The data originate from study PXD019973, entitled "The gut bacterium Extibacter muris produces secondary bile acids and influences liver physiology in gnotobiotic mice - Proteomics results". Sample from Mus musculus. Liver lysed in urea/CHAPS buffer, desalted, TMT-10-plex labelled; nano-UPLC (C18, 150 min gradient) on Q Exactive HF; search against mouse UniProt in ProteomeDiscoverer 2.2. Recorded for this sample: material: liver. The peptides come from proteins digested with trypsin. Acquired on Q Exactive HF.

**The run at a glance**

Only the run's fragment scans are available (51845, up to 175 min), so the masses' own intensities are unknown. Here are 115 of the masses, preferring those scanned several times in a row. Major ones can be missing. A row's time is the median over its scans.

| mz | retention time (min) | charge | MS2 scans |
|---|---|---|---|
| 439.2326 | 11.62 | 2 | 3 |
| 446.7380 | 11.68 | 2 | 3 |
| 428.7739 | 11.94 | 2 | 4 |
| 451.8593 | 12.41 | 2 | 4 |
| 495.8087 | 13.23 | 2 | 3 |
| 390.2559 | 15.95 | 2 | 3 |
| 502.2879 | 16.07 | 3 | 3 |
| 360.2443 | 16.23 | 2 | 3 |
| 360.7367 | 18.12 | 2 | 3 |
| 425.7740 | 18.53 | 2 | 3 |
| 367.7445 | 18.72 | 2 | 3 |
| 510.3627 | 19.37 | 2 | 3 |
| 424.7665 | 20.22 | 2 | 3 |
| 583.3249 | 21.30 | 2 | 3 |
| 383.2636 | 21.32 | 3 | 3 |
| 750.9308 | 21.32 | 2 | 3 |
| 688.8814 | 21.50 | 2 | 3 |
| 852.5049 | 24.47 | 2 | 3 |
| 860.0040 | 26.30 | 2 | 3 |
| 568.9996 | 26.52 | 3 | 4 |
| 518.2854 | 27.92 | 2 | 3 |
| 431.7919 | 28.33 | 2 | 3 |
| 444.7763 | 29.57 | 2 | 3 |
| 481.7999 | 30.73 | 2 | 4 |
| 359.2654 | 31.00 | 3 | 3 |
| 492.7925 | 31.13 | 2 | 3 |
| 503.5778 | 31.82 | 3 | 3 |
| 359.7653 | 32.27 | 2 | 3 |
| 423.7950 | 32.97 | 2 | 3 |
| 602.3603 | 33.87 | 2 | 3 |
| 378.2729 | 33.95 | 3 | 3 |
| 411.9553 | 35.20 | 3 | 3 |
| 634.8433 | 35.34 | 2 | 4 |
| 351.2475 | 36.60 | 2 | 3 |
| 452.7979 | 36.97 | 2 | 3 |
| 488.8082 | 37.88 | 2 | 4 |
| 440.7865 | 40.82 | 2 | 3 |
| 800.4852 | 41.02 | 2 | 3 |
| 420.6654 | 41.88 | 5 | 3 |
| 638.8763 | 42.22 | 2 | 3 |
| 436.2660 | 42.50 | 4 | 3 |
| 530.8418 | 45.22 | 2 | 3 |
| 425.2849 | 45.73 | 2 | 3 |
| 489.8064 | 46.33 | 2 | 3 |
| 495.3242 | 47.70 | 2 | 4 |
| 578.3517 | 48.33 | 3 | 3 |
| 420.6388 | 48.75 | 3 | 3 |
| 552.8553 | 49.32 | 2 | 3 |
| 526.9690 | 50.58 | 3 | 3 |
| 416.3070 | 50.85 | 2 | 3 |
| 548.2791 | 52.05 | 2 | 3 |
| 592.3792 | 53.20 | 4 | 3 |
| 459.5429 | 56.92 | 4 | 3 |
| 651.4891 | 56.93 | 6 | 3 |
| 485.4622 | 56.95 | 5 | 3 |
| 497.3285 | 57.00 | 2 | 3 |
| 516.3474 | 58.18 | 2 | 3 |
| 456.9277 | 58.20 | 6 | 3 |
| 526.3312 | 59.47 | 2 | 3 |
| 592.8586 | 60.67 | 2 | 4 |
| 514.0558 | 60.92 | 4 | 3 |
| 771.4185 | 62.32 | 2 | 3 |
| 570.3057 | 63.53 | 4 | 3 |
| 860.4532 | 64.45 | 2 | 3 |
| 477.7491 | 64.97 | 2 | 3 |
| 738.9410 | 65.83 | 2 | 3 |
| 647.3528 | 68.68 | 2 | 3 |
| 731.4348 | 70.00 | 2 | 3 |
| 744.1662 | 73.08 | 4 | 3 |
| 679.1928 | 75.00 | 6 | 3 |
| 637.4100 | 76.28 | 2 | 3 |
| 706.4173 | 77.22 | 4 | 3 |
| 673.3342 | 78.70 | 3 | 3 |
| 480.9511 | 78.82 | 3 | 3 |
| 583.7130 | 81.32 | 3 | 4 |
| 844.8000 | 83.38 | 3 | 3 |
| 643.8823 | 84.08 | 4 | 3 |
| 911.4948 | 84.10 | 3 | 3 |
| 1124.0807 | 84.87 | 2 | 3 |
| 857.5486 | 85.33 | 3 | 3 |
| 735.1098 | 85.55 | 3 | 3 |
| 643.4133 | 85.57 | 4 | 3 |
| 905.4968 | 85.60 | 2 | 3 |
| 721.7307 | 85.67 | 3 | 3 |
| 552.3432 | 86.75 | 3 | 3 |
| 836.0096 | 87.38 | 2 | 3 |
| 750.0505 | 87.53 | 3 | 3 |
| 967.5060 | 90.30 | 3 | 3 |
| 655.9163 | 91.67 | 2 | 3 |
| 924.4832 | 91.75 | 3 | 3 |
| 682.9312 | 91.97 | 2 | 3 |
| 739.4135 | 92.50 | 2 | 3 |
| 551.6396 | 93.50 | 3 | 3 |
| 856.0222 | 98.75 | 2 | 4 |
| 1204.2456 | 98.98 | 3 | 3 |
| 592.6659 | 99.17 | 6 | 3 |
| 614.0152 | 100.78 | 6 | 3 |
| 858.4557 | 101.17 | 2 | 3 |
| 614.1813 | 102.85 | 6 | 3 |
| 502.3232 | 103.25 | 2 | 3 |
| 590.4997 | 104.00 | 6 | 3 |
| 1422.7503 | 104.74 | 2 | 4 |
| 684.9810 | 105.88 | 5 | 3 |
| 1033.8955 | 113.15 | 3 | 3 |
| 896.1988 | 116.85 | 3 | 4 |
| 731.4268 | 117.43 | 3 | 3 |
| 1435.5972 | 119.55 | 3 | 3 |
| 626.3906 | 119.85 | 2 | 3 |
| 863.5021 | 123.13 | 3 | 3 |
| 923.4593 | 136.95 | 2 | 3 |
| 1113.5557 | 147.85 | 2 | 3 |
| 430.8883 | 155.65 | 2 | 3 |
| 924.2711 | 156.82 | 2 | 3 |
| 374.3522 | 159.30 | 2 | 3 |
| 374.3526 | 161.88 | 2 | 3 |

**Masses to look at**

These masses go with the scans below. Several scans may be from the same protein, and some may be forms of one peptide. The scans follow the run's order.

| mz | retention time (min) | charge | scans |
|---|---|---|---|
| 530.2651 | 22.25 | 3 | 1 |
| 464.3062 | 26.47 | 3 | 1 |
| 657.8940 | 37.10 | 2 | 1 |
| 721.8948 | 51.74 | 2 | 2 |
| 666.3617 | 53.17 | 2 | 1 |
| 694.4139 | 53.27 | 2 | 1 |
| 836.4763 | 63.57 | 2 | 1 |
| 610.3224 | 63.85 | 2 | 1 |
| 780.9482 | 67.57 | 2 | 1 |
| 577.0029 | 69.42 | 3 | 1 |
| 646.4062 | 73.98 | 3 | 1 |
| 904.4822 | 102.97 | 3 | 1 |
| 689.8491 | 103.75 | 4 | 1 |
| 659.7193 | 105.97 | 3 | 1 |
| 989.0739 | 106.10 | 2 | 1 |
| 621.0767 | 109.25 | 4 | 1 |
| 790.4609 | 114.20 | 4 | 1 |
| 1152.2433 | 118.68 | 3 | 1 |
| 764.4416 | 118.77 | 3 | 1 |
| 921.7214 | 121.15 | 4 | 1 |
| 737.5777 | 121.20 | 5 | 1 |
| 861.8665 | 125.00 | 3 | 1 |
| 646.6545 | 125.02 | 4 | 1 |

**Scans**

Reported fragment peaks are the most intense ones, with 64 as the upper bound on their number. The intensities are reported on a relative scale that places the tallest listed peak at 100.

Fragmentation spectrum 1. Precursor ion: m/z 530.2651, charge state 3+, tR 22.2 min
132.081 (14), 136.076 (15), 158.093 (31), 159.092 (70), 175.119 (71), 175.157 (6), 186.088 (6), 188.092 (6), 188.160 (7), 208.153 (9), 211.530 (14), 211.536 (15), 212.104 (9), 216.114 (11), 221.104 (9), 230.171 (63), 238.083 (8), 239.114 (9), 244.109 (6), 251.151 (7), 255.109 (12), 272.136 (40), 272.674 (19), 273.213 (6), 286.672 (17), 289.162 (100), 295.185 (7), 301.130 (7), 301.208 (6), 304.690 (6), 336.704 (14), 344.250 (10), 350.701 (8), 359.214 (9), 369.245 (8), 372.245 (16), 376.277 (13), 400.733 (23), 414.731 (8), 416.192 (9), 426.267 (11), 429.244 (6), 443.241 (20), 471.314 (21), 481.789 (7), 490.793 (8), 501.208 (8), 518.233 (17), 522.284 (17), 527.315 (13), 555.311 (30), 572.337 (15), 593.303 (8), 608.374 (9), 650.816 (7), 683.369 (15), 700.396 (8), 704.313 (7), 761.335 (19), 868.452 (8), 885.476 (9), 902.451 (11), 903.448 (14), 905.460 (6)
Top candidate: (+229.16)-RGEQQGWNDNR
Certainty: confident
Alternatives: nothing close
From: Intracellular hyaluronan-binding protein 4 (Habp4, Q9JKS5)
Matched peaks: 175.12 -> y1, 289.16 -> y2, 518.23 -> y4, 704.31 -> y5, 761.34 -> y6, 572.34 -> b3, 286.67 -> b3^2+, 700.40 -> b4, 350.70 -> b4^2+, 414.73 -> b5^2+, 885.48 -> b6, 443.24 -> b6^2+, 593.30 -> b8^2+, 650.82 -> b9^2+, 158.09 -> y1-17, 272.14 -> y2-17, 501.21 -> y4-17, 426.27 -> b2-17, 555.31 -> b3-17, 683.37 -> b4-17, 868.45 -> b6-17, 186.09 -> internal QG, 216.11 -> internal GW-28, 244.11 -> internal GW, 301.13 -> internal WN, 159.09 -> immonium W, 230.17 -> whole tag

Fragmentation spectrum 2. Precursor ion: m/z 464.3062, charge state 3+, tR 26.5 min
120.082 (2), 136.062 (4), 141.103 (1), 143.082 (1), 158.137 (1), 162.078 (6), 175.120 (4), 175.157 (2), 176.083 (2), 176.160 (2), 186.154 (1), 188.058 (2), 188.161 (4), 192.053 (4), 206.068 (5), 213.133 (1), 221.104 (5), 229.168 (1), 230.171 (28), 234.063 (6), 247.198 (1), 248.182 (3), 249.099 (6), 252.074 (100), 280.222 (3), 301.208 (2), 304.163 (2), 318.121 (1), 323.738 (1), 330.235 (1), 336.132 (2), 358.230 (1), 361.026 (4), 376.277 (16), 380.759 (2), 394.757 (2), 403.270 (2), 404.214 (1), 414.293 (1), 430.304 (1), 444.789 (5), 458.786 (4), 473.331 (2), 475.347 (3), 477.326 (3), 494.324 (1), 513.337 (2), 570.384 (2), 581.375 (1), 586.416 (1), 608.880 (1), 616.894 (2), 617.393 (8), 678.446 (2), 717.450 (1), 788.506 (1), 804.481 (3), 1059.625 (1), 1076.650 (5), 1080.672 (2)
Top candidate: (+229.16)-SK(+229.16)NVGAK(+229.16)
Certainty: probable
Alternatives: nothing close
From: Leucine-rich repeat-containing protein 37A2 (Lrrc37, Q3V3Y5)
Matched peaks: 376.28 -> y1, 717.45 -> y5, 788.51 -> b3, 394.76 -> b3^2+, 230.17 -> whole tag

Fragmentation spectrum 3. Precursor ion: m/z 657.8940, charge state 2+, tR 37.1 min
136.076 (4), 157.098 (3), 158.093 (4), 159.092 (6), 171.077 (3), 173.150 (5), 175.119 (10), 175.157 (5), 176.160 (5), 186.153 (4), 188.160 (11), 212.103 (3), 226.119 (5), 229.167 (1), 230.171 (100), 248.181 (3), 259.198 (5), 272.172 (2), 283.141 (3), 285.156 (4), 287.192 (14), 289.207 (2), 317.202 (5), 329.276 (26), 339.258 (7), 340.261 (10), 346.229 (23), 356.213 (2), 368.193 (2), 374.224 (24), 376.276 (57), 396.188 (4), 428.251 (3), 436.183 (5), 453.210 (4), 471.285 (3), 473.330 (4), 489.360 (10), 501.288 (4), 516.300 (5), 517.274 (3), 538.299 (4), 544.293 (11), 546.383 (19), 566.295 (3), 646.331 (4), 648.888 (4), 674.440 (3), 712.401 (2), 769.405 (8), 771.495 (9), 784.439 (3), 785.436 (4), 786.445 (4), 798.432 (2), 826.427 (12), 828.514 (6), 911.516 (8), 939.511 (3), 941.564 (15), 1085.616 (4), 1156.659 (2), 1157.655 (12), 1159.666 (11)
Top candidate: (+229.16)-GSP(+15.99)GPQGIK(+229.16)
Certainty: probable
Alternatives: nothing close
From: Collagen alpha-1(III) chain (Col3a1, P08121)
Matched peaks: 376.28 -> y1, 489.36 -> y2, 546.38 -> y3, 674.44 -> y4, 771.50 -> y5, 828.51 -> y6, 941.56 -> y7, 471.29 -> y7^2+, 287.19 -> b1, 374.22 -> b2, 544.29 -> b4, 769.41 -> b6, 826.43 -> b7, 939.51 -> b8, 356.21 -> b2-18, 259.20 -> a1, 346.23 -> a2, 516.30 -> a4, 798.43 -> a7, 911.52 -> a8, 648.89 -> prec-18^2+, 171.08 -> internal P(+15.99)G, 226.12 -> internal PQ, 283.14 -> internal GPQ, 396.19 -> internal P(+15.99)GPQ, 453.21 -> internal P(+15.99)GPQG, 566.30 -> internal P(+15.99)GPQGI, 230.17 -> whole tag

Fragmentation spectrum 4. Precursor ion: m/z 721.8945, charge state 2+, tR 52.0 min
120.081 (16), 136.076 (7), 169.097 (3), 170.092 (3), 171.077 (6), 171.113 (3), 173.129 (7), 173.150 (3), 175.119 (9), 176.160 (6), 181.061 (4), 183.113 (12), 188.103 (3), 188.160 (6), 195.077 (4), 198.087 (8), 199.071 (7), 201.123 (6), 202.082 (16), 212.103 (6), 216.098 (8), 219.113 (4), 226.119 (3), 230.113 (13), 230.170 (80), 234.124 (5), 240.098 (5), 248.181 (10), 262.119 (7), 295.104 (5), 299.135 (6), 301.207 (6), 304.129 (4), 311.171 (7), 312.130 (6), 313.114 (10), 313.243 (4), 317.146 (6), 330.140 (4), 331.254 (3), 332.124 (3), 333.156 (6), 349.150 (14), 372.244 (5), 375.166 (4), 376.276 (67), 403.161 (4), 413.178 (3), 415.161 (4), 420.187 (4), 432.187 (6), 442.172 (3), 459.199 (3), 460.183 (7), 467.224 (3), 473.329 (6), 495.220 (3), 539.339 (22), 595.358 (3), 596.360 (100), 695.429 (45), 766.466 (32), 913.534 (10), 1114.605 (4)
Top candidate: VTQSNFAVGYK(+229.16)
Certainty: confident
Alternatives: nothing close
From: Non-selective voltage-gated ion channel VDAC1 (Vdac1, Q60932)
Matched peaks: 376.28 -> y1, 539.34 -> y2, 596.36 -> y3, 695.43 -> y4, 766.47 -> y5, 913.53 -> y6, 1114.61 -> y8, 201.12 -> b2, 183.11 -> b2-18, 311.17 -> b3-18, 173.13 -> a2, 171.11 -> internal AV, 188.10 -> internal QS-28, 198.09 -> internal QS-18, 202.08 -> internal SN, 212.10 -> internal TQ-18, 216.10 -> internal QS, 219.11 -> internal FA, 230.11 -> internal TQ, 234.12 -> internal NF-28, 262.12 -> internal NF, 299.14 -> internal TQS-18, 312.13 -> internal QSN-18, 317.15 -> internal TQS, 330.14 -> internal QSN, 333.16 -> internal NFA, 349.15 -> internal SNF, 420.19 -> internal SNFA, 120.08 -> immonium F, 136.08 -> immonium Y, 230.17 -> whole tag

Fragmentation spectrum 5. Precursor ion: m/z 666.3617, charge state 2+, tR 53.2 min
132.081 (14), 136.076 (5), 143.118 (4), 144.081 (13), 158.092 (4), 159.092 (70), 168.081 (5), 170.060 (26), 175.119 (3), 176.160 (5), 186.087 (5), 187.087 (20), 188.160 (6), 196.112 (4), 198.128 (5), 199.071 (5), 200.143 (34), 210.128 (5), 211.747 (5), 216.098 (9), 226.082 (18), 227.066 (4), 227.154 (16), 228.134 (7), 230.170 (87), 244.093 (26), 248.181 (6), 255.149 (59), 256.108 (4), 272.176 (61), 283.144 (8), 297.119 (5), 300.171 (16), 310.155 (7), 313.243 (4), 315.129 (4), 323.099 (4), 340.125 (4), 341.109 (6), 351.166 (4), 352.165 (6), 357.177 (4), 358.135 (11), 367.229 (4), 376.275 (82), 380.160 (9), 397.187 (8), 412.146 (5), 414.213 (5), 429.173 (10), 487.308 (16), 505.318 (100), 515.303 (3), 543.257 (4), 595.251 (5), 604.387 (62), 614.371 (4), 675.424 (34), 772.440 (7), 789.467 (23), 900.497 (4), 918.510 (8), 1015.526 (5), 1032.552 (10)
Top candidate: WLNENAVEK(+229.16)
Certainty: confident
Alternatives: nothing close
From: Adenosylhomocysteinase (Ahcy, P50247)
Matched peaks: 376.28 -> y1, 505.32 -> y2, 604.39 -> y3, 675.42 -> y4, 789.47 -> y5, 918.51 -> y6, 1032.55 -> y7, 300.17 -> b2, 414.21 -> b3, 543.26 -> b4, 487.31 -> y2-18, 772.44 -> y5-17, 900.50 -> y6-18, 1015.53 -> y7-17, 397.19 -> b3-17, 272.18 -> a2, 158.09 -> internal NA-28, 186.09 -> internal NA, 216.10 -> internal NE-28, 226.08 -> internal NE-18, 228.13 -> internal LN, 244.09 -> internal NE, 297.12 -> internal ENA-18, 315.13 -> internal ENA, 340.13 -> internal NEN-18, 357.18 -> internal LNE, 358.14 -> internal NEN, 429.17 -> internal NENA, 159.09 -> immonium W, 230.17 -> whole tag

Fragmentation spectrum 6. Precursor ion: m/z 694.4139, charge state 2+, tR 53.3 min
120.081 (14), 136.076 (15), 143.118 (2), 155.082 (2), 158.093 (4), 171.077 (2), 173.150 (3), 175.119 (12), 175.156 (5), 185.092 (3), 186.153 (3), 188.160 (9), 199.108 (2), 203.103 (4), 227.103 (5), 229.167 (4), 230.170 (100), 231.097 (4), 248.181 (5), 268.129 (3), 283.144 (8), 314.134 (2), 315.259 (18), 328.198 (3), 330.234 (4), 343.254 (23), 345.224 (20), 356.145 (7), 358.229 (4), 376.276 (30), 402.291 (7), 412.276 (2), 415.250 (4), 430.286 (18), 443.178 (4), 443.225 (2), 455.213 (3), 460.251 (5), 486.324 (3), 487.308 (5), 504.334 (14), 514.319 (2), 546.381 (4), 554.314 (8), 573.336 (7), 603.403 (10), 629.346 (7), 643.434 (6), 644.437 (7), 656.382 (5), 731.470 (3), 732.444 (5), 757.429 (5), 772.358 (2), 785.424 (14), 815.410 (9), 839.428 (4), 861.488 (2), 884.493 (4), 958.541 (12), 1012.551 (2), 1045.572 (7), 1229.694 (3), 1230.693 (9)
Top candidate: (+229.16)-LSPEEVQK(+229.16)
Certainty: confident
Alternatives: nothing close
From: Mitochondrial import inner membrane translocase subunit TIM16 (Pam16, Q9CQV1)
Matched peaks: 376.28 -> y1, 504.33 -> y2, 603.40 -> y3, 732.44 -> y4, 861.49 -> y5, 958.54 -> y6, 1045.57 -> y7, 343.25 -> b1, 430.29 -> b2, 656.38 -> b4, 785.42 -> b5, 884.49 -> b6, 1012.55 -> b7, 486.32 -> y2-18, 487.31 -> y2-17, 412.28 -> b2-18, 315.26 -> a1, 402.29 -> a2, 757.43 -> a5, 314.13 -> internal SPE, 356.15 -> internal PEE, 443.18 -> internal SPEE, 455.21 -> internal PEEV, 230.17 -> whole tag

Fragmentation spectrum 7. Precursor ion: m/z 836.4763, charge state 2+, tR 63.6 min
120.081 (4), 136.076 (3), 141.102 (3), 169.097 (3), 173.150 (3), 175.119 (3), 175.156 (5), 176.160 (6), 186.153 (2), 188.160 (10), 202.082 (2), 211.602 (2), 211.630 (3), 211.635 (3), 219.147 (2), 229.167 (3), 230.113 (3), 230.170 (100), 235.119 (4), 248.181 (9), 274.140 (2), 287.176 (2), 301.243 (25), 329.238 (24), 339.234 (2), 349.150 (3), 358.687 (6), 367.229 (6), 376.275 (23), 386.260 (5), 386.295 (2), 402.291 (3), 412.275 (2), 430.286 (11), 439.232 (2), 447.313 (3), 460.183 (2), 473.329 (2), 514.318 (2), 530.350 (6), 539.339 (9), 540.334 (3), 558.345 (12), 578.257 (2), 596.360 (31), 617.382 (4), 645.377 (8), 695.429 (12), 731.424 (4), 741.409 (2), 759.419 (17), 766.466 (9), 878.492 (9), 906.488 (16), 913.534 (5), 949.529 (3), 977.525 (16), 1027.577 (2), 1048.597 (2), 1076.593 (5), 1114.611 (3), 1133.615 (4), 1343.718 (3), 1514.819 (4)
Relative to scan 4, the neutral mass is about 229.16 Da heavier. The peaks in common include that scan's y1, y2, y3, y4, y5, y6 and y8. Shifted by that mass: that scan's b2 to 430.29.
Top candidate: (+229.16)-VTQSNFAVGYK(+229.16)
Certainty: confident
Alternatives: nothing close
From: Non-selective voltage-gated ion channel VDAC1 (Vdac1, Q60932)
Matched peaks: 376.28 -> y1, 539.34 -> y2, 596.36 -> y3, 695.43 -> y4, 766.47 -> y5, 913.53 -> y6, 1027.58 -> y7, 1114.61 -> y8, 1343.72 -> y10, 329.24 -> b1, 430.29 -> b2, 558.35 -> b3, 645.38 -> b4, 759.42 -> b5, 906.49 -> b6, 977.53 -> b7, 1076.59 -> b8, 1133.62 -> b9, 412.28 -> b2-18, 540.33 -> b3-18, 741.41 -> b5-18, 301.24 -> a1, 402.29 -> a2, 530.35 -> a3, 617.38 -> a4, 731.42 -> a5, 878.49 -> a6, 949.53 -> a7, 1048.60 -> a8, 202.08 -> internal SN, 230.11 -> internal TQ, 349.15 -> internal SNF, 120.08 -> immonium F, 136.08 -> immonium Y, 230.17 -> whole tag

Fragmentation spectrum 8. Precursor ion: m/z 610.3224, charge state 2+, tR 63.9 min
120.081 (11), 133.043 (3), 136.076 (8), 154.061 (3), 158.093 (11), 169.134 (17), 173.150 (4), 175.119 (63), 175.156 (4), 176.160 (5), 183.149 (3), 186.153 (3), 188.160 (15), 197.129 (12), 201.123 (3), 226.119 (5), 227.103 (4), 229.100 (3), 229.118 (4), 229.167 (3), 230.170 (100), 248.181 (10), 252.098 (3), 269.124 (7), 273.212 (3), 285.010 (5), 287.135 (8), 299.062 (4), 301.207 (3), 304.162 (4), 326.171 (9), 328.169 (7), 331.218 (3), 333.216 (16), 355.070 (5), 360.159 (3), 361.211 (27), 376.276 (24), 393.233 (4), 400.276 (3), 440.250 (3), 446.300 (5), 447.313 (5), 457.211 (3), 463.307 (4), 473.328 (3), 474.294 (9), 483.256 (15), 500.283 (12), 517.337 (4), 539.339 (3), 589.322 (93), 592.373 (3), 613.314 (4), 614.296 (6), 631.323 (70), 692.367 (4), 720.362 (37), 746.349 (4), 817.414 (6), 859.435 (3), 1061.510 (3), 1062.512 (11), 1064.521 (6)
Top candidate: (+229.16)-MIDMPVER
Certainty: confident
Alternatives: nothing close
From: RNA-binding protein with serine-rich domain 1 (Rnps1, Q99M28)
Matched peaks: 175.12 -> y1, 304.16 -> y2, 500.28 -> y4, 631.32 -> y5, 746.35 -> y6, 859.44 -> y7, 361.21 -> b1, 474.29 -> b2, 589.32 -> b3, 720.36 -> b4, 817.41 -> b5, 158.09 -> y1-17, 287.14 -> y2-17, 483.26 -> y4-17, 613.31 -> y5-18, 614.30 -> y5-17, 333.22 -> a1, 446.30 -> a2, 692.37 -> a4, 169.13 -> internal PV-28, 197.13 -> internal PV, 201.12 -> internal ID-28, 229.10 -> internal MP, 229.12 -> internal ID, 326.17 -> internal PVE, 328.17 -> internal MPV, 360.16 -> internal IDM, 457.21 -> internal IDMP, 230.17 -> whole tag

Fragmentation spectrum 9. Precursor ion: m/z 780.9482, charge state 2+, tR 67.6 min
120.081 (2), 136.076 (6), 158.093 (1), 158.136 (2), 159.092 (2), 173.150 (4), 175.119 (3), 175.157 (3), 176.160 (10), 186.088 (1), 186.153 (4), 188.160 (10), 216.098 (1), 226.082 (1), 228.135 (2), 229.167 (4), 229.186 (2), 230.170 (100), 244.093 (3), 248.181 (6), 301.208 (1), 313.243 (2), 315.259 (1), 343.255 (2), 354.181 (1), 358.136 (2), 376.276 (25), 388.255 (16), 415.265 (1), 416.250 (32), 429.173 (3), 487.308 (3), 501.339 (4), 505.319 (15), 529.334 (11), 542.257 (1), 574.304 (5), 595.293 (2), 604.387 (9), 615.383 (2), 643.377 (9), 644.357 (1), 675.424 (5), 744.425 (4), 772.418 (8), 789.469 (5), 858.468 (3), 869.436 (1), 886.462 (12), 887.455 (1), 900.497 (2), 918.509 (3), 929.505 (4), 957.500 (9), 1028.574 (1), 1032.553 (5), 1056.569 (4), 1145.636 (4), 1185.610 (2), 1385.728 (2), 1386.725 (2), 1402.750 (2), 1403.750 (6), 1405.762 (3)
Relative to scan 5, the neutral mass is about 229.17 Da heavier. The peaks in common include that scan's y1, y2, y3, y4, y5, y6 and y7. Moved by the same mass: scan 5's b2 to 529.33, b3 to 643.38, b4 to 772.42.
Top candidate: (+229.16)-WLNENAVEK(+229.16)
Certainty: probable
Alternatives: nothing close
From: Adenosylhomocysteinase (Ahcy, P50247)
Matched peaks: 376.28 -> y1, 505.32 -> y2, 604.39 -> y3, 675.42 -> y4, 789.47 -> y5, 918.51 -> y6, 1032.55 -> y7, 1145.64 -> y8, 416.25 -> b1, 529.33 -> b2, 643.38 -> b3, 772.42 -> b4, 886.46 -> b5, 957.50 -> b6, 1056.57 -> b7, 1185.61 -> b8, 487.31 -> y2-18, 900.50 -> y6-18, 869.44 -> b5-17, 388.26 -> a1, 501.34 -> a2, 615.38 -> a3, 744.43 -> a4, 858.47 -> a5, 929.51 -> a6, 1028.57 -> a7, 158.09 -> internal NA-28, 186.09 -> internal NA, 216.10 -> internal NE-28, 226.08 -> internal NE-18, 228.14 -> internal LN, 244.09 -> internal NE, 358.14 -> internal NEN, 429.17 -> internal NENA, 159.09 -> immonium W, 230.17 -> whole tag

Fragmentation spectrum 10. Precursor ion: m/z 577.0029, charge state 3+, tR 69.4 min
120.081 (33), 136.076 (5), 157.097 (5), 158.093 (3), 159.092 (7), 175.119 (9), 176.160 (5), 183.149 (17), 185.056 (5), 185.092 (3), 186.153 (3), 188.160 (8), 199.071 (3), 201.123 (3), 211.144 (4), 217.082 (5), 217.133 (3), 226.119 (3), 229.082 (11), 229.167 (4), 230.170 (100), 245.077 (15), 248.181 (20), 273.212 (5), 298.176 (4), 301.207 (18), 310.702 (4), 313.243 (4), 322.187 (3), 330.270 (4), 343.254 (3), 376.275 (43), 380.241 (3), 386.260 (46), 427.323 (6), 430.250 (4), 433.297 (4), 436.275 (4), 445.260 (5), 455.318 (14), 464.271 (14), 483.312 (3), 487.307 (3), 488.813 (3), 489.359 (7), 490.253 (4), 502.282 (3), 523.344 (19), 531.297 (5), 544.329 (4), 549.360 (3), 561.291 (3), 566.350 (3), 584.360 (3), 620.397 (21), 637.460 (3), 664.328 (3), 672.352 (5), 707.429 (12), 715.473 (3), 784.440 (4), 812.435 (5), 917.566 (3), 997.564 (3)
Top candidate: (+42.01)-ADEPK(+229.16)PISPFK(+229.16)
Certainty: confident
Alternatives: nothing close
From: Mitochondrial carnitine/acylcarnitine carrier protein (Slc25a20, Q9Z2Z6)
Matched peaks: 376.28 -> y1, 523.34 -> y2, 620.40 -> y3, 310.70 -> y3^2+, 707.43 -> y4, 917.57 -> y6, 229.08 -> b2, 812.44 -> b5, 784.44 -> a5, 298.18 -> internal PIS, 566.35 -> internal EPK(+229.16)-18, 584.36 -> internal EPK(+229.16), 120.08 -> immonium F, 230.17 -> whole tag

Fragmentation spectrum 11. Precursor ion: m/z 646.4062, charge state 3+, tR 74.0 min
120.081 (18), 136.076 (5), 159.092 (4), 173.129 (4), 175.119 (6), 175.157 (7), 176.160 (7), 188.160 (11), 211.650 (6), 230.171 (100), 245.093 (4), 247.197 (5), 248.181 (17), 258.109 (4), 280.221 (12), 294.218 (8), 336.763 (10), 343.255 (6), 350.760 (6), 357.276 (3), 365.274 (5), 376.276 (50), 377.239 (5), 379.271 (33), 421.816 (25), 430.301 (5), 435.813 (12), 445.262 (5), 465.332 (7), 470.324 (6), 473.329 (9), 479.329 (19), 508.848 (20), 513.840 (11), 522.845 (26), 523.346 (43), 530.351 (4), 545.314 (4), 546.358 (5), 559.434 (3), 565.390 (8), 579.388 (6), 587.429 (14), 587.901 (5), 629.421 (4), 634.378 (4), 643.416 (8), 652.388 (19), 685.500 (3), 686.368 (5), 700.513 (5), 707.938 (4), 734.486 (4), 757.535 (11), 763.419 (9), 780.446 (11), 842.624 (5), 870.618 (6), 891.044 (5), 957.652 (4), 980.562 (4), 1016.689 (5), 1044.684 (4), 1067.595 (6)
Top candidate: (+229.16)-K(+229.16)LGISSLQEFK(+229.16)
Certainty: confident
Alternatives: nothing close
From: Tumor protein D52 (Tpd52, Q62393)
Matched peaks: 376.28 -> y1, 523.35 -> y2, 652.39 -> y3, 780.45 -> y4, 980.56 -> y6, 1067.60 -> y7, 587.43 -> b1, 294.22 -> b1^2+, 700.51 -> b2, 350.76 -> b2^2+, 757.54 -> b3, 379.27 -> b3^2+, 870.62 -> b4, 435.81 -> b4^2+, 957.65 -> b5, 479.33 -> b5^2+, 1044.68 -> b6, 522.85 -> b6^2+, 579.39 -> b7^2+, 643.42 -> b8^2+, 707.94 -> b9^2+, 634.38 -> y3-18, 763.42 -> y4-17, 470.32 -> b5-18^2+, 513.84 -> b6-18^2+, 559.43 -> a1, 842.62 -> a4, 1016.69 -> a6, 258.11 -> internal QE, 120.08 -> immonium F, 230.17 -> whole tag

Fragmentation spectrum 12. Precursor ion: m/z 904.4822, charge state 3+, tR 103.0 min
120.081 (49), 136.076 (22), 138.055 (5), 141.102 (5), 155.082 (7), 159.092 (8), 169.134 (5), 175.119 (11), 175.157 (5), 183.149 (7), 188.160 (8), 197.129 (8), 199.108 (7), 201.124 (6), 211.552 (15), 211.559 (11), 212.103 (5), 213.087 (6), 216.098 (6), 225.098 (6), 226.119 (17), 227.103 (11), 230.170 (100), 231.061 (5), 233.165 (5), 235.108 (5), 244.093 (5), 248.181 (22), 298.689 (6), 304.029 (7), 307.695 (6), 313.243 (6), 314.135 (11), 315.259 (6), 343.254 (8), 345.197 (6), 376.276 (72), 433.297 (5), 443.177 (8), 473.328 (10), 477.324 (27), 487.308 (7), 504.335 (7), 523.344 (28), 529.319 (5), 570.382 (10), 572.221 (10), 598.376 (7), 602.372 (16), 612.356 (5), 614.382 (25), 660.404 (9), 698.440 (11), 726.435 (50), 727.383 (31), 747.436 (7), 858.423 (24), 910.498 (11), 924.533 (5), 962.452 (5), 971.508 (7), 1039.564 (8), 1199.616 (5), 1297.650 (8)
Top candidate: (+229.16)-DGPLN(+0.98)MILDDGGDLTNLIHTK(+229.16)
Certainty: probable
Alternatives: nothing close
From: Adenosylhomocysteinase (Ahcy, P50247)
Matched peaks: 376.28 -> y1, 477.32 -> y2, 614.38 -> y3, 307.70 -> y3^2+, 345.20 -> b1, 612.36 -> b4, 727.38 -> b5, 858.42 -> b6, 971.51 -> b7, 1199.62 -> b9, 298.69 -> y3-18^2+, 230.17 -> whole tag

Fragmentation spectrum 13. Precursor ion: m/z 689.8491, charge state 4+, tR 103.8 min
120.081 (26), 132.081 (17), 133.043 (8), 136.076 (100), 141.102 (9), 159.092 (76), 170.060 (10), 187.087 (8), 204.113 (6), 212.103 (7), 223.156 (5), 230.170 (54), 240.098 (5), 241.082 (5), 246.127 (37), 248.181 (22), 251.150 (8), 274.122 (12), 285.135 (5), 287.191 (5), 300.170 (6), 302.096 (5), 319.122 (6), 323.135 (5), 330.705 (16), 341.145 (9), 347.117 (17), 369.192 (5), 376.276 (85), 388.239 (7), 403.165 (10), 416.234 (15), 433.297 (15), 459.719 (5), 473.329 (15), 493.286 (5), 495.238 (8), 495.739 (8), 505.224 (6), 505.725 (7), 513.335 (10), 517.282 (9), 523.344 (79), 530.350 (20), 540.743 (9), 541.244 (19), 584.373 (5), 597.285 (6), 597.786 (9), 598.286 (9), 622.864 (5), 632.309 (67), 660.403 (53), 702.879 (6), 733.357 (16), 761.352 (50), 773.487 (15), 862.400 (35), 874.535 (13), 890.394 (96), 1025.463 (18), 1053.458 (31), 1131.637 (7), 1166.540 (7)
Top candidate: (+229.16)-GETDEEYLWC(+57.02)IEQTLHFK(+229.16)
Certainty: confident
Alternatives: nothing close
From: Adenosylhomocysteinase (Ahcy, P50247)
Matched peaks: 376.28 -> y1, 523.34 -> y2, 660.40 -> y3, 330.71 -> y3^2+, 773.49 -> y4, 874.54 -> y5, 1131.64 -> y7, 622.86 -> y8^2+, 702.88 -> y9^2+, 287.19 -> b1, 416.23 -> b2, 517.28 -> b3, 632.31 -> b4, 761.35 -> b5, 890.39 -> b6, 1053.46 -> b7, 1166.54 -> b8, 493.29 -> y6-17^2+, 388.24 -> a2, 733.36 -> a5, 862.40 -> a6, 1025.46 -> a7, 223.16 -> internal LH-28, 246.13 -> internal C(+57.02)I-28, 251.15 -> internal LH, 274.12 -> internal C(+57.02)I, 285.14 -> internal HF, 300.17 -> internal LW, 319.12 -> internal WC(+57.02)-28, 347.12 -> internal WC(+57.02), 403.17 -> internal C(+57.02)IE, 120.08 -> immonium F, 133.04 -> immonium C(cam), 136.08 -> immonium Y, 159.09 -> immonium W, 230.17 -> whole tag

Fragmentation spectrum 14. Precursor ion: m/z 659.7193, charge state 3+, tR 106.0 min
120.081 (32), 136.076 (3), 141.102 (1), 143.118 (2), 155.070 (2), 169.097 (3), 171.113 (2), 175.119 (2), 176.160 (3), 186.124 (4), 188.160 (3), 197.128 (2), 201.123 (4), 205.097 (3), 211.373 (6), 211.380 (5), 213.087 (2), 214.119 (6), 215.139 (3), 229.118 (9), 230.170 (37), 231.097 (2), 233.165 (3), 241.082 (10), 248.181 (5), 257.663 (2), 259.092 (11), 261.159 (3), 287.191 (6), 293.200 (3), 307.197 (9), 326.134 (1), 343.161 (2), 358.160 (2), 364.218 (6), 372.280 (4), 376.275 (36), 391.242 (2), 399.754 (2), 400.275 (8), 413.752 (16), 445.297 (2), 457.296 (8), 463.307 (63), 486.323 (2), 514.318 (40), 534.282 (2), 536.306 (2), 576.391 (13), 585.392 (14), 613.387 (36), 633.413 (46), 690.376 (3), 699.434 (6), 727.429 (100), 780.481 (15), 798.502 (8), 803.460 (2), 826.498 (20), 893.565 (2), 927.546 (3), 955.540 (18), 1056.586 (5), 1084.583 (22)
Top candidate: (+229.16)-GLGGVNVEELFGISK(+229.16)
Certainty: confident
Alternatives: nothing close
From: Phosphoenolpyruvate carboxykinase, cytosolic [GTP] (Pck1, Q9Z2V4)
Matched peaks: 376.28 -> y1, 463.31 -> y2, 576.39 -> y3, 633.41 -> y4, 780.48 -> y5, 893.57 -> y6, 287.19 -> b1, 400.28 -> b2, 457.30 -> b3, 514.32 -> b4, 613.39 -> b5, 727.43 -> b6, 826.50 -> b7, 955.54 -> b8, 1084.58 -> b9, 445.30 -> y2-18, 372.28 -> a2, 486.32 -> a4, 585.39 -> a5, 699.43 -> a6, 798.50 -> a7, 927.55 -> a8, 1056.59 -> a9, 143.12 -> internal LG-28, 171.11 -> internal LG, 186.12 -> internal VN-28, 201.12 -> internal IS, 205.10 -> internal FG, 214.12 -> internal VN, 229.12 -> internal VE, 231.10 -> internal EE-28, 233.17 -> internal LF-28, 241.08 -> internal EE-18, 259.09 -> internal EE, 261.16 -> internal LF, 343.16 -> internal NVE, 358.16 -> internal VEE, 120.08 -> immonium F, 230.17 -> whole tag

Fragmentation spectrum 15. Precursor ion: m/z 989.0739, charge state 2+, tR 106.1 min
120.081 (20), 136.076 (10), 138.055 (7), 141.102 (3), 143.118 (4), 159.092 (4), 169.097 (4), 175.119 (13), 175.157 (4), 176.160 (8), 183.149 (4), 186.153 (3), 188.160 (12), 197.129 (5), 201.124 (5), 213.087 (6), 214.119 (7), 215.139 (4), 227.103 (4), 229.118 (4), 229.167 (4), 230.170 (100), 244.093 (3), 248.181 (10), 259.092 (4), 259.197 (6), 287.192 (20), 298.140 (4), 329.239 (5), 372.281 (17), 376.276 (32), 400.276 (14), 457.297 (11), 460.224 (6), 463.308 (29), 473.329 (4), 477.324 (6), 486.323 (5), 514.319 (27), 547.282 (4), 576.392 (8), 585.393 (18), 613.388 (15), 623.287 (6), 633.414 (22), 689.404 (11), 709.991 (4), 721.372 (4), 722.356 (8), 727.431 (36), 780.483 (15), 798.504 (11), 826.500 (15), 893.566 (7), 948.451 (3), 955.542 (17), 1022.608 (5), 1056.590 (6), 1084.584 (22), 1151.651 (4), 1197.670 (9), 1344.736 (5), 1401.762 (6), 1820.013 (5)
Same neutral mass as scan 14, in a different charge state and at about the same time. Recurring here: scan 14's b8, b9, y1, y2, y3, y4, y5 and y6.
Top candidate: (+229.16)-GLGGVNVEELFGISK(+229.16)
Certainty: confident
Alternatives: nothing close
From: Phosphoenolpyruvate carboxykinase, cytosolic [GTP] (Pck1, Q9Z2V4)
Matched peaks: 376.28 -> y1, 463.31 -> y2, 576.39 -> y3, 633.41 -> y4, 780.48 -> y5, 893.57 -> y6, 1022.61 -> y7, 1151.65 -> y8, 287.19 -> b1, 400.28 -> b2, 457.30 -> b3, 514.32 -> b4, 613.39 -> b5, 727.43 -> b6, 826.50 -> b7, 955.54 -> b8, 1084.58 -> b9, 1197.67 -> b10, 1344.74 -> b11, 1401.76 -> b12, 259.20 -> a1, 372.28 -> a2, 486.32 -> a4, 585.39 -> a5, 798.50 -> a7, 1056.59 -> a9, 201.12 -> internal IS, 214.12 -> internal VN, 229.12 -> internal VE, 259.09 -> internal EE, 120.08 -> immonium F, 230.17 -> whole tag

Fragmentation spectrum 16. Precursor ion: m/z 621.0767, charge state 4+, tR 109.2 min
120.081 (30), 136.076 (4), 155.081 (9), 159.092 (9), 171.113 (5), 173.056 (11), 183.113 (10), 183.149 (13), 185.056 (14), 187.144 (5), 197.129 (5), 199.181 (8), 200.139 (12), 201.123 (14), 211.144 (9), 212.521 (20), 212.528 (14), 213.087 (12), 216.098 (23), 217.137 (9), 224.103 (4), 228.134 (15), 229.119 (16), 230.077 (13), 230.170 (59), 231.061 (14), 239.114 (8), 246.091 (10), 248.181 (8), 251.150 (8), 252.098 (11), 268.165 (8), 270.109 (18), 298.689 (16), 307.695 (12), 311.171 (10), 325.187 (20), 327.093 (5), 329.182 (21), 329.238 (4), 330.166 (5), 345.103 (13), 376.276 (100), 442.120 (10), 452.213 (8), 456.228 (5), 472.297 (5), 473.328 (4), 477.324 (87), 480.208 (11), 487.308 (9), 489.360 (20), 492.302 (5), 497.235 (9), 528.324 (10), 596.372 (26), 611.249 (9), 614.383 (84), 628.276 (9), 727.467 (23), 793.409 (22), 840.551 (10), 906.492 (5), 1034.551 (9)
Against scan 12, this peptide measures about 230.15 Da lighter. The peaks in common include that scan's y1, y2, y3 and y3^2+. Moved by the same mass: that scan's b5 to 497.24, b6 to 628.28.
Top candidate: DGPLNMILDDGGDLTNLIHTK(+229.16)
Certainty: confident
Alternatives: nothing close
From: Adenosylhomocysteinase (Ahcy, P50247)
Matched peaks: 376.28 -> y1, 477.32 -> y2, 614.38 -> y3, 307.70 -> y3^2+, 727.47 -> y4, 840.55 -> y5, 528.32 -> y7^2+, 173.06 -> b2, 270.11 -> b3, 497.24 -> b5, 628.28 -> b6, 596.37 -> y3-18, 298.69 -> y3-18^2+, 252.10 -> b3-18, 480.21 -> b5-17, 611.25 -> b6-17, 155.08 -> internal GP, 183.15 -> internal PL-28, 200.14 -> internal LN-28, 201.12 -> internal LD-28, 211.14 -> internal PL, 216.10 -> internal TN, 228.13 -> internal LN, 229.12 -> internal LD, 230.08 -> internal DGG, 231.06 -> internal DD, 239.11 -> internal HT, 246.09 -> internal NM, 251.15 -> internal IH, 268.17 -> internal GPL, 311.17 -> internal LTN-18, 325.19 -> internal PLN, 329.18 -> internal LTN, 330.17 -> internal DLT, 345.10 -> internal DDGG, 456.23 -> internal PLNM, 230.17 -> whole tag

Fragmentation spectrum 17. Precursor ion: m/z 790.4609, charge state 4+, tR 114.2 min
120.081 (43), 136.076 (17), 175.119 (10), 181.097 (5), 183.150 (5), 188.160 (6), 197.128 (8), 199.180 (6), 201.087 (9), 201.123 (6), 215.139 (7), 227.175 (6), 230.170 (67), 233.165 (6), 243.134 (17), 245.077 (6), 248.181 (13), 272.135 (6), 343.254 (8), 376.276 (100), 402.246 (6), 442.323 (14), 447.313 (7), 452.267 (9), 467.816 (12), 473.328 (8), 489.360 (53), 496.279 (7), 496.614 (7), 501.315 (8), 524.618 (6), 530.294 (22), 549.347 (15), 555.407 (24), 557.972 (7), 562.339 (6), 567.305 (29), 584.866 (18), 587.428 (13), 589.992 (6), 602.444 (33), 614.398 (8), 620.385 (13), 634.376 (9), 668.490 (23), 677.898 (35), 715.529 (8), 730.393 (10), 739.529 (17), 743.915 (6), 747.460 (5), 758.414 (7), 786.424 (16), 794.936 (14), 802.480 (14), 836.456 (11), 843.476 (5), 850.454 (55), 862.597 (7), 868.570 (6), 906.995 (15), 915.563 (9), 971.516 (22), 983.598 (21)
Top candidate: (+229.16)-K(+229.16)PLHYAADC(+57.02)GQLEILEFLLLK(+229.16)
Certainty: confident
Alternatives: nothing close
From: Myotrophin (Mtpn, P62774)
Matched peaks: 376.28 -> y1, 489.36 -> y2, 602.44 -> y3, 715.53 -> y4, 862.60 -> y5, 587.43 -> b1, 467.82 -> b4^2+, 549.35 -> b5^2+, 584.87 -> b6^2+, 620.39 -> b7^2+, 677.90 -> b8^2+, 452.27 -> b8^3+, 786.42 -> b10^2+, 524.62 -> b10^3+, 850.45 -> b11^2+, 567.31 -> b11^3+, 907.00 -> b12^2+, 971.52 -> b13^2+, 199.18 -> internal IL-28, 215.14 -> internal LE-28, 227.18 -> internal IL, 243.13 -> internal LE, 120.08 -> immonium F, 136.08 -> immonium Y, 230.17 -> whole tag

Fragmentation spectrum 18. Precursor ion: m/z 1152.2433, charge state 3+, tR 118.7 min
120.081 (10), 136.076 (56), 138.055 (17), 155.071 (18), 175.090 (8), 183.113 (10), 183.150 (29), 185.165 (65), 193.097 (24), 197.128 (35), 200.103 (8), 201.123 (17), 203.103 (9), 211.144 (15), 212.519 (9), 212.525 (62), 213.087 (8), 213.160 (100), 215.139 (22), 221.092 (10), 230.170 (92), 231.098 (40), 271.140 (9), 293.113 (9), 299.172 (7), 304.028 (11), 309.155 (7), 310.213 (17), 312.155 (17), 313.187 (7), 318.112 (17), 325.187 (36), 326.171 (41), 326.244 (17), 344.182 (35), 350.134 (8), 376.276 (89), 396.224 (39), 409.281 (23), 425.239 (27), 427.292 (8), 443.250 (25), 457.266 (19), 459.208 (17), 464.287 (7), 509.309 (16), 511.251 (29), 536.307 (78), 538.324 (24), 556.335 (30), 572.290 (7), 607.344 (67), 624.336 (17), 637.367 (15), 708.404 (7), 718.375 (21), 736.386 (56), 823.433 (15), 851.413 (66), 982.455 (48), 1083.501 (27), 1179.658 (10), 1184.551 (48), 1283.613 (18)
Top candidate: VIITEIDPINALQAAMEGYEVTTMDEAC(+57.02)K(+229.16)
Certainty: confident
Alternatives: nothing close
From: Adenosylhomocysteinase (Ahcy, P50247)
Matched peaks: 376.28 -> y1, 536.31 -> y2, 607.34 -> y3, 736.39 -> y4, 851.41 -> y5, 982.46 -> y6, 1083.50 -> y7, 1184.55 -> y8, 1283.61 -> y9, 213.16 -> b2, 326.24 -> b3, 427.29 -> b4, 556.34 -> b5, 1179.66 -> b11, 718.38 -> y4-18, 409.28 -> b4-18, 538.32 -> b5-18, 185.17 -> a2, 183.11 -> internal VT-18, 183.15 -> internal PI-28, 193.10 -> internal GY-28, 197.13 -> internal IT-18, 200.10 -> internal QA, 201.12 -> internal VT, 203.10 -> internal TT, 211.14 -> internal PI, 213.09 -> internal DP, 215.14 -> internal IT, 221.09 -> internal GY, 231.10 -> internal TE, 271.14 -> internal QAA, 293.11 -> internal YE, 299.17 -> internal INA, 313.19 -> internal ALQ, 318.11 -> internal MEG, 325.19 -> internal PIN, 326.17 -> internal IDP, 344.18 -> internal ITE, 350.13 -> internal EGY, 396.22 -> internal PINA, 457.27 -> internal IITE, 459.21 -> internal TEID, 509.31 -> internal PINAL, 637.37 -> internal PINALQ, 136.08 -> immonium Y, 230.17 -> whole tag

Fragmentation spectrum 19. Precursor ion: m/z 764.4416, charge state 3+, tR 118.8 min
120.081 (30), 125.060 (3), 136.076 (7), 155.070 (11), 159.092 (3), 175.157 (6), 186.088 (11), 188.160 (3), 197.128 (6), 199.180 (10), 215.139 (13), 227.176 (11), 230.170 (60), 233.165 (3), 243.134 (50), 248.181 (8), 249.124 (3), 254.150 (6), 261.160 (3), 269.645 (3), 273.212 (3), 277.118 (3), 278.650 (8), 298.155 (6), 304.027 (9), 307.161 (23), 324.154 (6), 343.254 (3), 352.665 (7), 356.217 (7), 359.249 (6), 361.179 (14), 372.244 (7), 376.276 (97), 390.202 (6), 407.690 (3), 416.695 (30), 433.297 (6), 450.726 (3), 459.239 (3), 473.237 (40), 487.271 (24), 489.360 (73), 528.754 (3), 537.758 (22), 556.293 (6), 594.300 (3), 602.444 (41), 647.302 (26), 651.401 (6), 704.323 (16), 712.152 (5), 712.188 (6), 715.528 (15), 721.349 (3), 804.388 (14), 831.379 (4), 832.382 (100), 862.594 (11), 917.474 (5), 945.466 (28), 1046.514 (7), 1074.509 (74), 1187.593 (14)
Relative to scan 17, the neutral mass is about 867.51 Da lighter. Recurring here: scan 17's y1, y2, y3, y4 and y5.
Top candidate: (+229.16)-AADC(+57.02)GQLEILEFLLLK(+229.16)
Certainty: confident
Alternatives: nothing close
From: Myotrophin (Mtpn, P62774)
Matched peaks: 376.28 -> y1, 489.36 -> y2, 602.44 -> y3, 715.53 -> y4, 862.59 -> y5, 372.24 -> b2, 487.27 -> b3, 647.30 -> b4, 704.32 -> b5, 832.38 -> b6, 945.47 -> b7, 1074.51 -> b8, 1187.59 -> b9, 359.25 -> y1-17, 273.21 -> a1, 804.39 -> a6, 917.47 -> a7, 1046.51 -> a8, 186.09 -> internal GQ, 199.18 -> internal IL-28, 215.14 -> internal LE-28, 227.18 -> internal IL, 233.17 -> internal FL-28, 243.13 -> internal LE, 249.12 -> internal EF-28, 261.16 -> internal FL, 277.12 -> internal EF, 356.22 -> internal LEI, 390.20 -> internal LEF, 120.08 -> immonium F, 230.17 -> whole tag

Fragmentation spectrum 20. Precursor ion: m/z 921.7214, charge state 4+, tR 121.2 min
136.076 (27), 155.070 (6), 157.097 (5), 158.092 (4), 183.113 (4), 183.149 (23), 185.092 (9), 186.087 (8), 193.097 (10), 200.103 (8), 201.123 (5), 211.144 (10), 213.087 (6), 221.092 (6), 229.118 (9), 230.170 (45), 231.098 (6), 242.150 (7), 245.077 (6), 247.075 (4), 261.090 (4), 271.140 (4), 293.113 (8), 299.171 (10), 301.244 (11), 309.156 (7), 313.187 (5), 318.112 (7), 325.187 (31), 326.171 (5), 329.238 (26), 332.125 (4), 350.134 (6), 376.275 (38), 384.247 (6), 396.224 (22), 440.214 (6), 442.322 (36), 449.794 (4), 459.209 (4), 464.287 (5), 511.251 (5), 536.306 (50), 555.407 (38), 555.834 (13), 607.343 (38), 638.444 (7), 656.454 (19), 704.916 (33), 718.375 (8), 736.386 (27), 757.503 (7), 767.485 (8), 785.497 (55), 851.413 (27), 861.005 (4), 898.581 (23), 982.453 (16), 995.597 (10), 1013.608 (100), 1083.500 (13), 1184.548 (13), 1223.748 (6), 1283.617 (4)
Against scan 18, this peptide measures about 229.15 Da heavier. Shared peaks include scan 18's y2, y3, y4, y5, y6, y7, y8 and y9. Moved by the same mass: that scan's b4 to 656.45, b5 to 785.50.
Top candidate: (+229.16)-VIITEIDPINALQAAMEGYEVTTMDEAC(+57.02)K(+229.16)
Certainty: confident
Alternatives: nothing close
From: Adenosylhomocysteinase (Ahcy, P50247)
Matched peaks: 376.28 -> y1, 536.31 -> y2, 607.34 -> y3, 736.39 -> y4, 851.41 -> y5, 982.45 -> y6, 1083.50 -> y7, 1184.55 -> y8, 1283.62 -> y9, 329.24 -> b1, 442.32 -> b2, 555.41 -> b3, 656.45 -> b4, 785.50 -> b5, 898.58 -> b6, 1013.61 -> b7, 1223.75 -> b9, 718.38 -> y4-18, 638.44 -> b4-18, 767.49 -> b5-18, 995.60 -> b7-18, 301.24 -> a1, 757.50 -> a5, 158.09 -> internal NA-28, 183.11 -> internal VT-18, 183.15 -> internal PI-28, 185.09 -> internal DP-28, 186.09 -> internal NA, 193.10 -> internal GY-28, 200.10 -> internal QA, 201.12 -> internal VT, 211.14 -> internal PI, 213.09 -> internal DP, 221.09 -> internal GY, 229.12 -> internal ID, 231.10 -> internal TE, 242.15 -> internal LQ, 245.08 -> internal DE, 247.08 -> internal MD, 261.09 -> internal ME, 271.14 -> internal QAA, 293.11 -> internal YE, 299.17 -> internal INA, 313.19 -> internal ALQ, 318.11 -> internal MEG, 325.19 -> internal PIN, 326.17 -> internal IDP, 332.13 -> internal AME, 350.13 -> internal EGY, 396.22 -> internal PINA, 440.21 -> internal DPIN, 459.21 -> internal TEID, 136.08 -> immonium Y, 230.17 -> whole tag

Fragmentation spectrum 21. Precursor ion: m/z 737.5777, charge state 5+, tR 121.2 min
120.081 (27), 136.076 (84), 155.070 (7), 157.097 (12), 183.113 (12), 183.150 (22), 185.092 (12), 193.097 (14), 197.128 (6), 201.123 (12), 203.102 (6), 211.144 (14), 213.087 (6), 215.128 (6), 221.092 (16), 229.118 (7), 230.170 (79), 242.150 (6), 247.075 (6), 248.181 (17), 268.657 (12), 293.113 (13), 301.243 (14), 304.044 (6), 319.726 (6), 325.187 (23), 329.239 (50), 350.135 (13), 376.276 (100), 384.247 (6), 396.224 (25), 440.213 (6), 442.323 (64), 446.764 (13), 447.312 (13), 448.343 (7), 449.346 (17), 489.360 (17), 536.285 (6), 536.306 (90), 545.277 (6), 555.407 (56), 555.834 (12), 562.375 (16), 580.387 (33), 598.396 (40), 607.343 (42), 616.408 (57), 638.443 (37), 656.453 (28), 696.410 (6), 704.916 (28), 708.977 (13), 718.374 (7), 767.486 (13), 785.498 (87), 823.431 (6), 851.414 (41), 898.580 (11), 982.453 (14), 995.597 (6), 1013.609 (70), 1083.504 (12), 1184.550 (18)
Same neutral mass as scan 20, at another charge and at about the same time. The peaks in common include scan 20's b7, y1, y2, y3, y5, y6, y7 and y8.
Top candidate: (+229.16)-VIITEIDPINALQAAMEGYEVTTMDEAC(+57.02)K(+229.16)
Certainty: confident
Alternatives: nothing close
From: Adenosylhomocysteinase (Ahcy, P50247)
Matched peaks: 376.28 -> y1, 536.31 -> y2, 268.66 -> y2^2+, 607.34 -> y3, 851.41 -> y5, 982.45 -> y6, 1083.50 -> y7, 1184.55 -> y8, 329.24 -> b1, 442.32 -> b2, 555.41 -> b3, 656.45 -> b4, 785.50 -> b5, 898.58 -> b6, 1013.61 -> b7, 718.37 -> y4-18, 638.44 -> b4-18, 767.49 -> b5-18, 995.60 -> b7-18, 301.24 -> a1, 183.11 -> internal VT-18, 183.15 -> internal PI-28, 185.09 -> internal DP-28, 193.10 -> internal GY-28, 201.12 -> internal VT, 203.10 -> internal TT, 211.14 -> internal PI, 213.09 -> internal DP, 221.09 -> internal GY, 229.12 -> internal ID, 242.15 -> internal LQ, 247.08 -> internal MD, 293.11 -> internal YE, 325.19 -> internal PIN, 350.14 -> internal EGY, 396.22 -> internal PINA, 440.21 -> internal DPIN, 136.08 -> immonium Y, 230.17 -> whole tag

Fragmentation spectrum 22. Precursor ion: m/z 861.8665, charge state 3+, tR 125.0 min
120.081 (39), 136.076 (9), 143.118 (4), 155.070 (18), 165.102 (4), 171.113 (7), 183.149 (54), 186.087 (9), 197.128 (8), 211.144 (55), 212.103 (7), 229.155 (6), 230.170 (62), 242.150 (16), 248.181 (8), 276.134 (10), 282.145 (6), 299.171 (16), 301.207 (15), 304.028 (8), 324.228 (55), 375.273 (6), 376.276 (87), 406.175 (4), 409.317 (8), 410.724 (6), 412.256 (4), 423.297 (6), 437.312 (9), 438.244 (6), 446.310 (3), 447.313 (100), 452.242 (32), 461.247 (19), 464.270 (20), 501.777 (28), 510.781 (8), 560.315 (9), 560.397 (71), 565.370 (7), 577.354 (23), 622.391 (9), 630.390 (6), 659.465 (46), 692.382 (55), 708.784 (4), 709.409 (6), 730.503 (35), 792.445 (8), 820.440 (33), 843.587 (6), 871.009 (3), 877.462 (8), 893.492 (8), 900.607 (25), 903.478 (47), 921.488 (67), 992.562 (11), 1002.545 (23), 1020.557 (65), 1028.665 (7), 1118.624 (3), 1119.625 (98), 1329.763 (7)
Top candidate: (+229.16)-AYLDQTVVPILLQGLAVLAK(+229.16)
Certainty: confident
Alternatives: nothing close
From: Protein dpy-30 homolog (Dpy30, Q99LT0)
Matched peaks: 376.28 -> y1, 447.31 -> y2, 560.40 -> y3, 659.47 -> y4, 730.50 -> y5, 843.59 -> y6, 900.61 -> y7, 1028.67 -> y8, 301.21 -> b1, 464.27 -> b2, 577.35 -> b3, 692.38 -> b4, 820.44 -> b5, 921.49 -> b6, 1020.56 -> b7, 1119.63 -> b8, 1329.76 -> b10, 903.48 -> b6-18, 1002.55 -> b7-18, 792.45 -> a5, 893.49 -> a6, 992.56 -> a7, 143.12 -> internal GL-28, 171.11 -> internal GL, 183.15 -> internal PI-28, 186.09 -> internal QG, 197.13 -> internal VP, 211.14 -> internal PI, 242.15 -> internal LQ, 299.17 -> internal LQG, 324.23 -> internal PIL, 412.26 -> internal LLQG, 423.30 -> internal VPIL, 437.31 -> internal PILL, 565.37 -> internal PILLQ, 622.39 -> internal PILLQG, 136.08 -> immonium Y, 230.17 -> whole tag

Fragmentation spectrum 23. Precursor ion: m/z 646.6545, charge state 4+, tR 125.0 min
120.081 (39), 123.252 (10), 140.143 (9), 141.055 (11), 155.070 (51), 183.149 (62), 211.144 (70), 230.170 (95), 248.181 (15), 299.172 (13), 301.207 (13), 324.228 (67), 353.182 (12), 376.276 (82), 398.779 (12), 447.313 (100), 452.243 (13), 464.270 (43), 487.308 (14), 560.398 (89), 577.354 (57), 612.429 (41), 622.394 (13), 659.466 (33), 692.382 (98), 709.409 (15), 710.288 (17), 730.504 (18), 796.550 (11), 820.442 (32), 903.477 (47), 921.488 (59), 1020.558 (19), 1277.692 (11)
The same neutral mass as scan 22, in a different charge state and at about the same time. Recurring here: scan 22's b5, b6, b7, y1, y2, y3, y4 and y5.
Top candidate: (+229.16)-AYLDQTVVPILLQGLAVLAK(+229.16)
Certainty: confident
Alternatives: nothing close
From: Protein dpy-30 homolog (Dpy30, Q99LT0)
Matched peaks: 376.28 -> y1, 447.31 -> y2, 560.40 -> y3, 659.47 -> y4, 730.50 -> y5, 301.21 -> b1, 464.27 -> b2, 577.35 -> b3, 692.38 -> b4, 820.44 -> b5, 921.49 -> b6, 1020.56 -> b7, 903.48 -> b6-18, 183.15 -> internal PI-28, 211.14 -> internal PI, 299.17 -> internal LQG, 324.23 -> internal PIL, 622.39 -> internal PILLQG, 230.17 -> whole tag

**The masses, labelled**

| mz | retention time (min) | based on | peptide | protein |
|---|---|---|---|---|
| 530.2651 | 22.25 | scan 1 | (+229.16)-RGEQQGWNDNR | Habp4 |
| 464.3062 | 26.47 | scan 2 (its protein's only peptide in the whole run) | (+229.16)-SK(+229.16)NVGAK(+229.16) | Lrrc37 (rests on one peptide) |
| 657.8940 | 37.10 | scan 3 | (+229.16)-GSP(+15.99)GPQGIK(+229.16) | Col3a1 |
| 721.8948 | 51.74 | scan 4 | VTQSNFAVGYK(+229.16) | Vdac1 |
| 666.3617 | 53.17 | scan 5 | WLNENAVEK(+229.16) | Ahcy |
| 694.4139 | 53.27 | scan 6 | (+229.16)-LSPEEVQK(+229.16) | Pam16 |
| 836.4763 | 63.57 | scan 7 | (+229.16)-VTQSNFAVGYK(+229.16) | Vdac1 |
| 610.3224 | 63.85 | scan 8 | (+229.16)-MIDMPVER | Rnps1 |
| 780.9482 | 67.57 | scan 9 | (+229.16)-WLNENAVEK(+229.16) | Ahcy |
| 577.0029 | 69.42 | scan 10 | (+42.01)-ADEPK(+229.16)PISPFK(+229.16) | Slc25a20 |
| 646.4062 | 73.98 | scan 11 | (+229.16)-K(+229.16)LGISSLQEFK(+229.16) | Tpd52 |
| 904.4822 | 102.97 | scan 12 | (+229.16)-DGPLN(+0.98)MILDDGGDLTNLIHTK(+229.16) | Ahcy |
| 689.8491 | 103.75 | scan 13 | (+229.16)-GETDEEYLWC(+57.02)IEQTLHFK(+229.16) | Ahcy |
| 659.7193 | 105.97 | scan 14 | (+229.16)-GLGGVNVEELFGISK(+229.16) | Pck1 |
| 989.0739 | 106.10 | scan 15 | (+229.16)-GLGGVNVEELFGISK(+229.16) | Pck1 |
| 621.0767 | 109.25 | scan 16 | DGPLNMILDDGGDLTNLIHTK(+229.16) | Ahcy |
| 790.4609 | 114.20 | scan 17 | (+229.16)-K(+229.16)PLHYAADC(+57.02)GQLEILEFLLLK(+229.16) | Mtpn |
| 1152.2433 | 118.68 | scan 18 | VIITEIDPINALQAAMEGYEVTTMDEAC(+57.02)K(+229.16) | Ahcy |
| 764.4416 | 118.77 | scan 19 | (+229.16)-AADC(+57.02)GQLEILEFLLLK(+229.16) | Mtpn |
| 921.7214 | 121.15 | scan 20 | (+229.16)-VIITEIDPINALQAAMEGYEVTTMDEAC(+57.02)K(+229.16) | Ahcy |
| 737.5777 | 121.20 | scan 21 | (+229.16)-VIITEIDPINALQAAMEGYEVTTMDEAC(+57.02)K(+229.16) | Ahcy |
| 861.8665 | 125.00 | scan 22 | (+229.16)-AYLDQTVVPILLQGLAVLAK(+229.16) | Dpy30 |
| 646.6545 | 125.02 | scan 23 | (+229.16)-AYLDQTVVPILLQGLAVLAK(+229.16) | Dpy30 |

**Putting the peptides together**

- Scans 5, 9, 12, 13, 16, 18, 20 and 21: 4 peptides of Adenosylhomocysteinase (Ahcy, P50247). These scans cover residues 104-142, 239-267 and 310-318 of its 432 residues.
- Scans 17 and 19: 2 peptides of Myotrophin (Mtpn, P62774). These scans cover residues 37-57 of its 118 residues.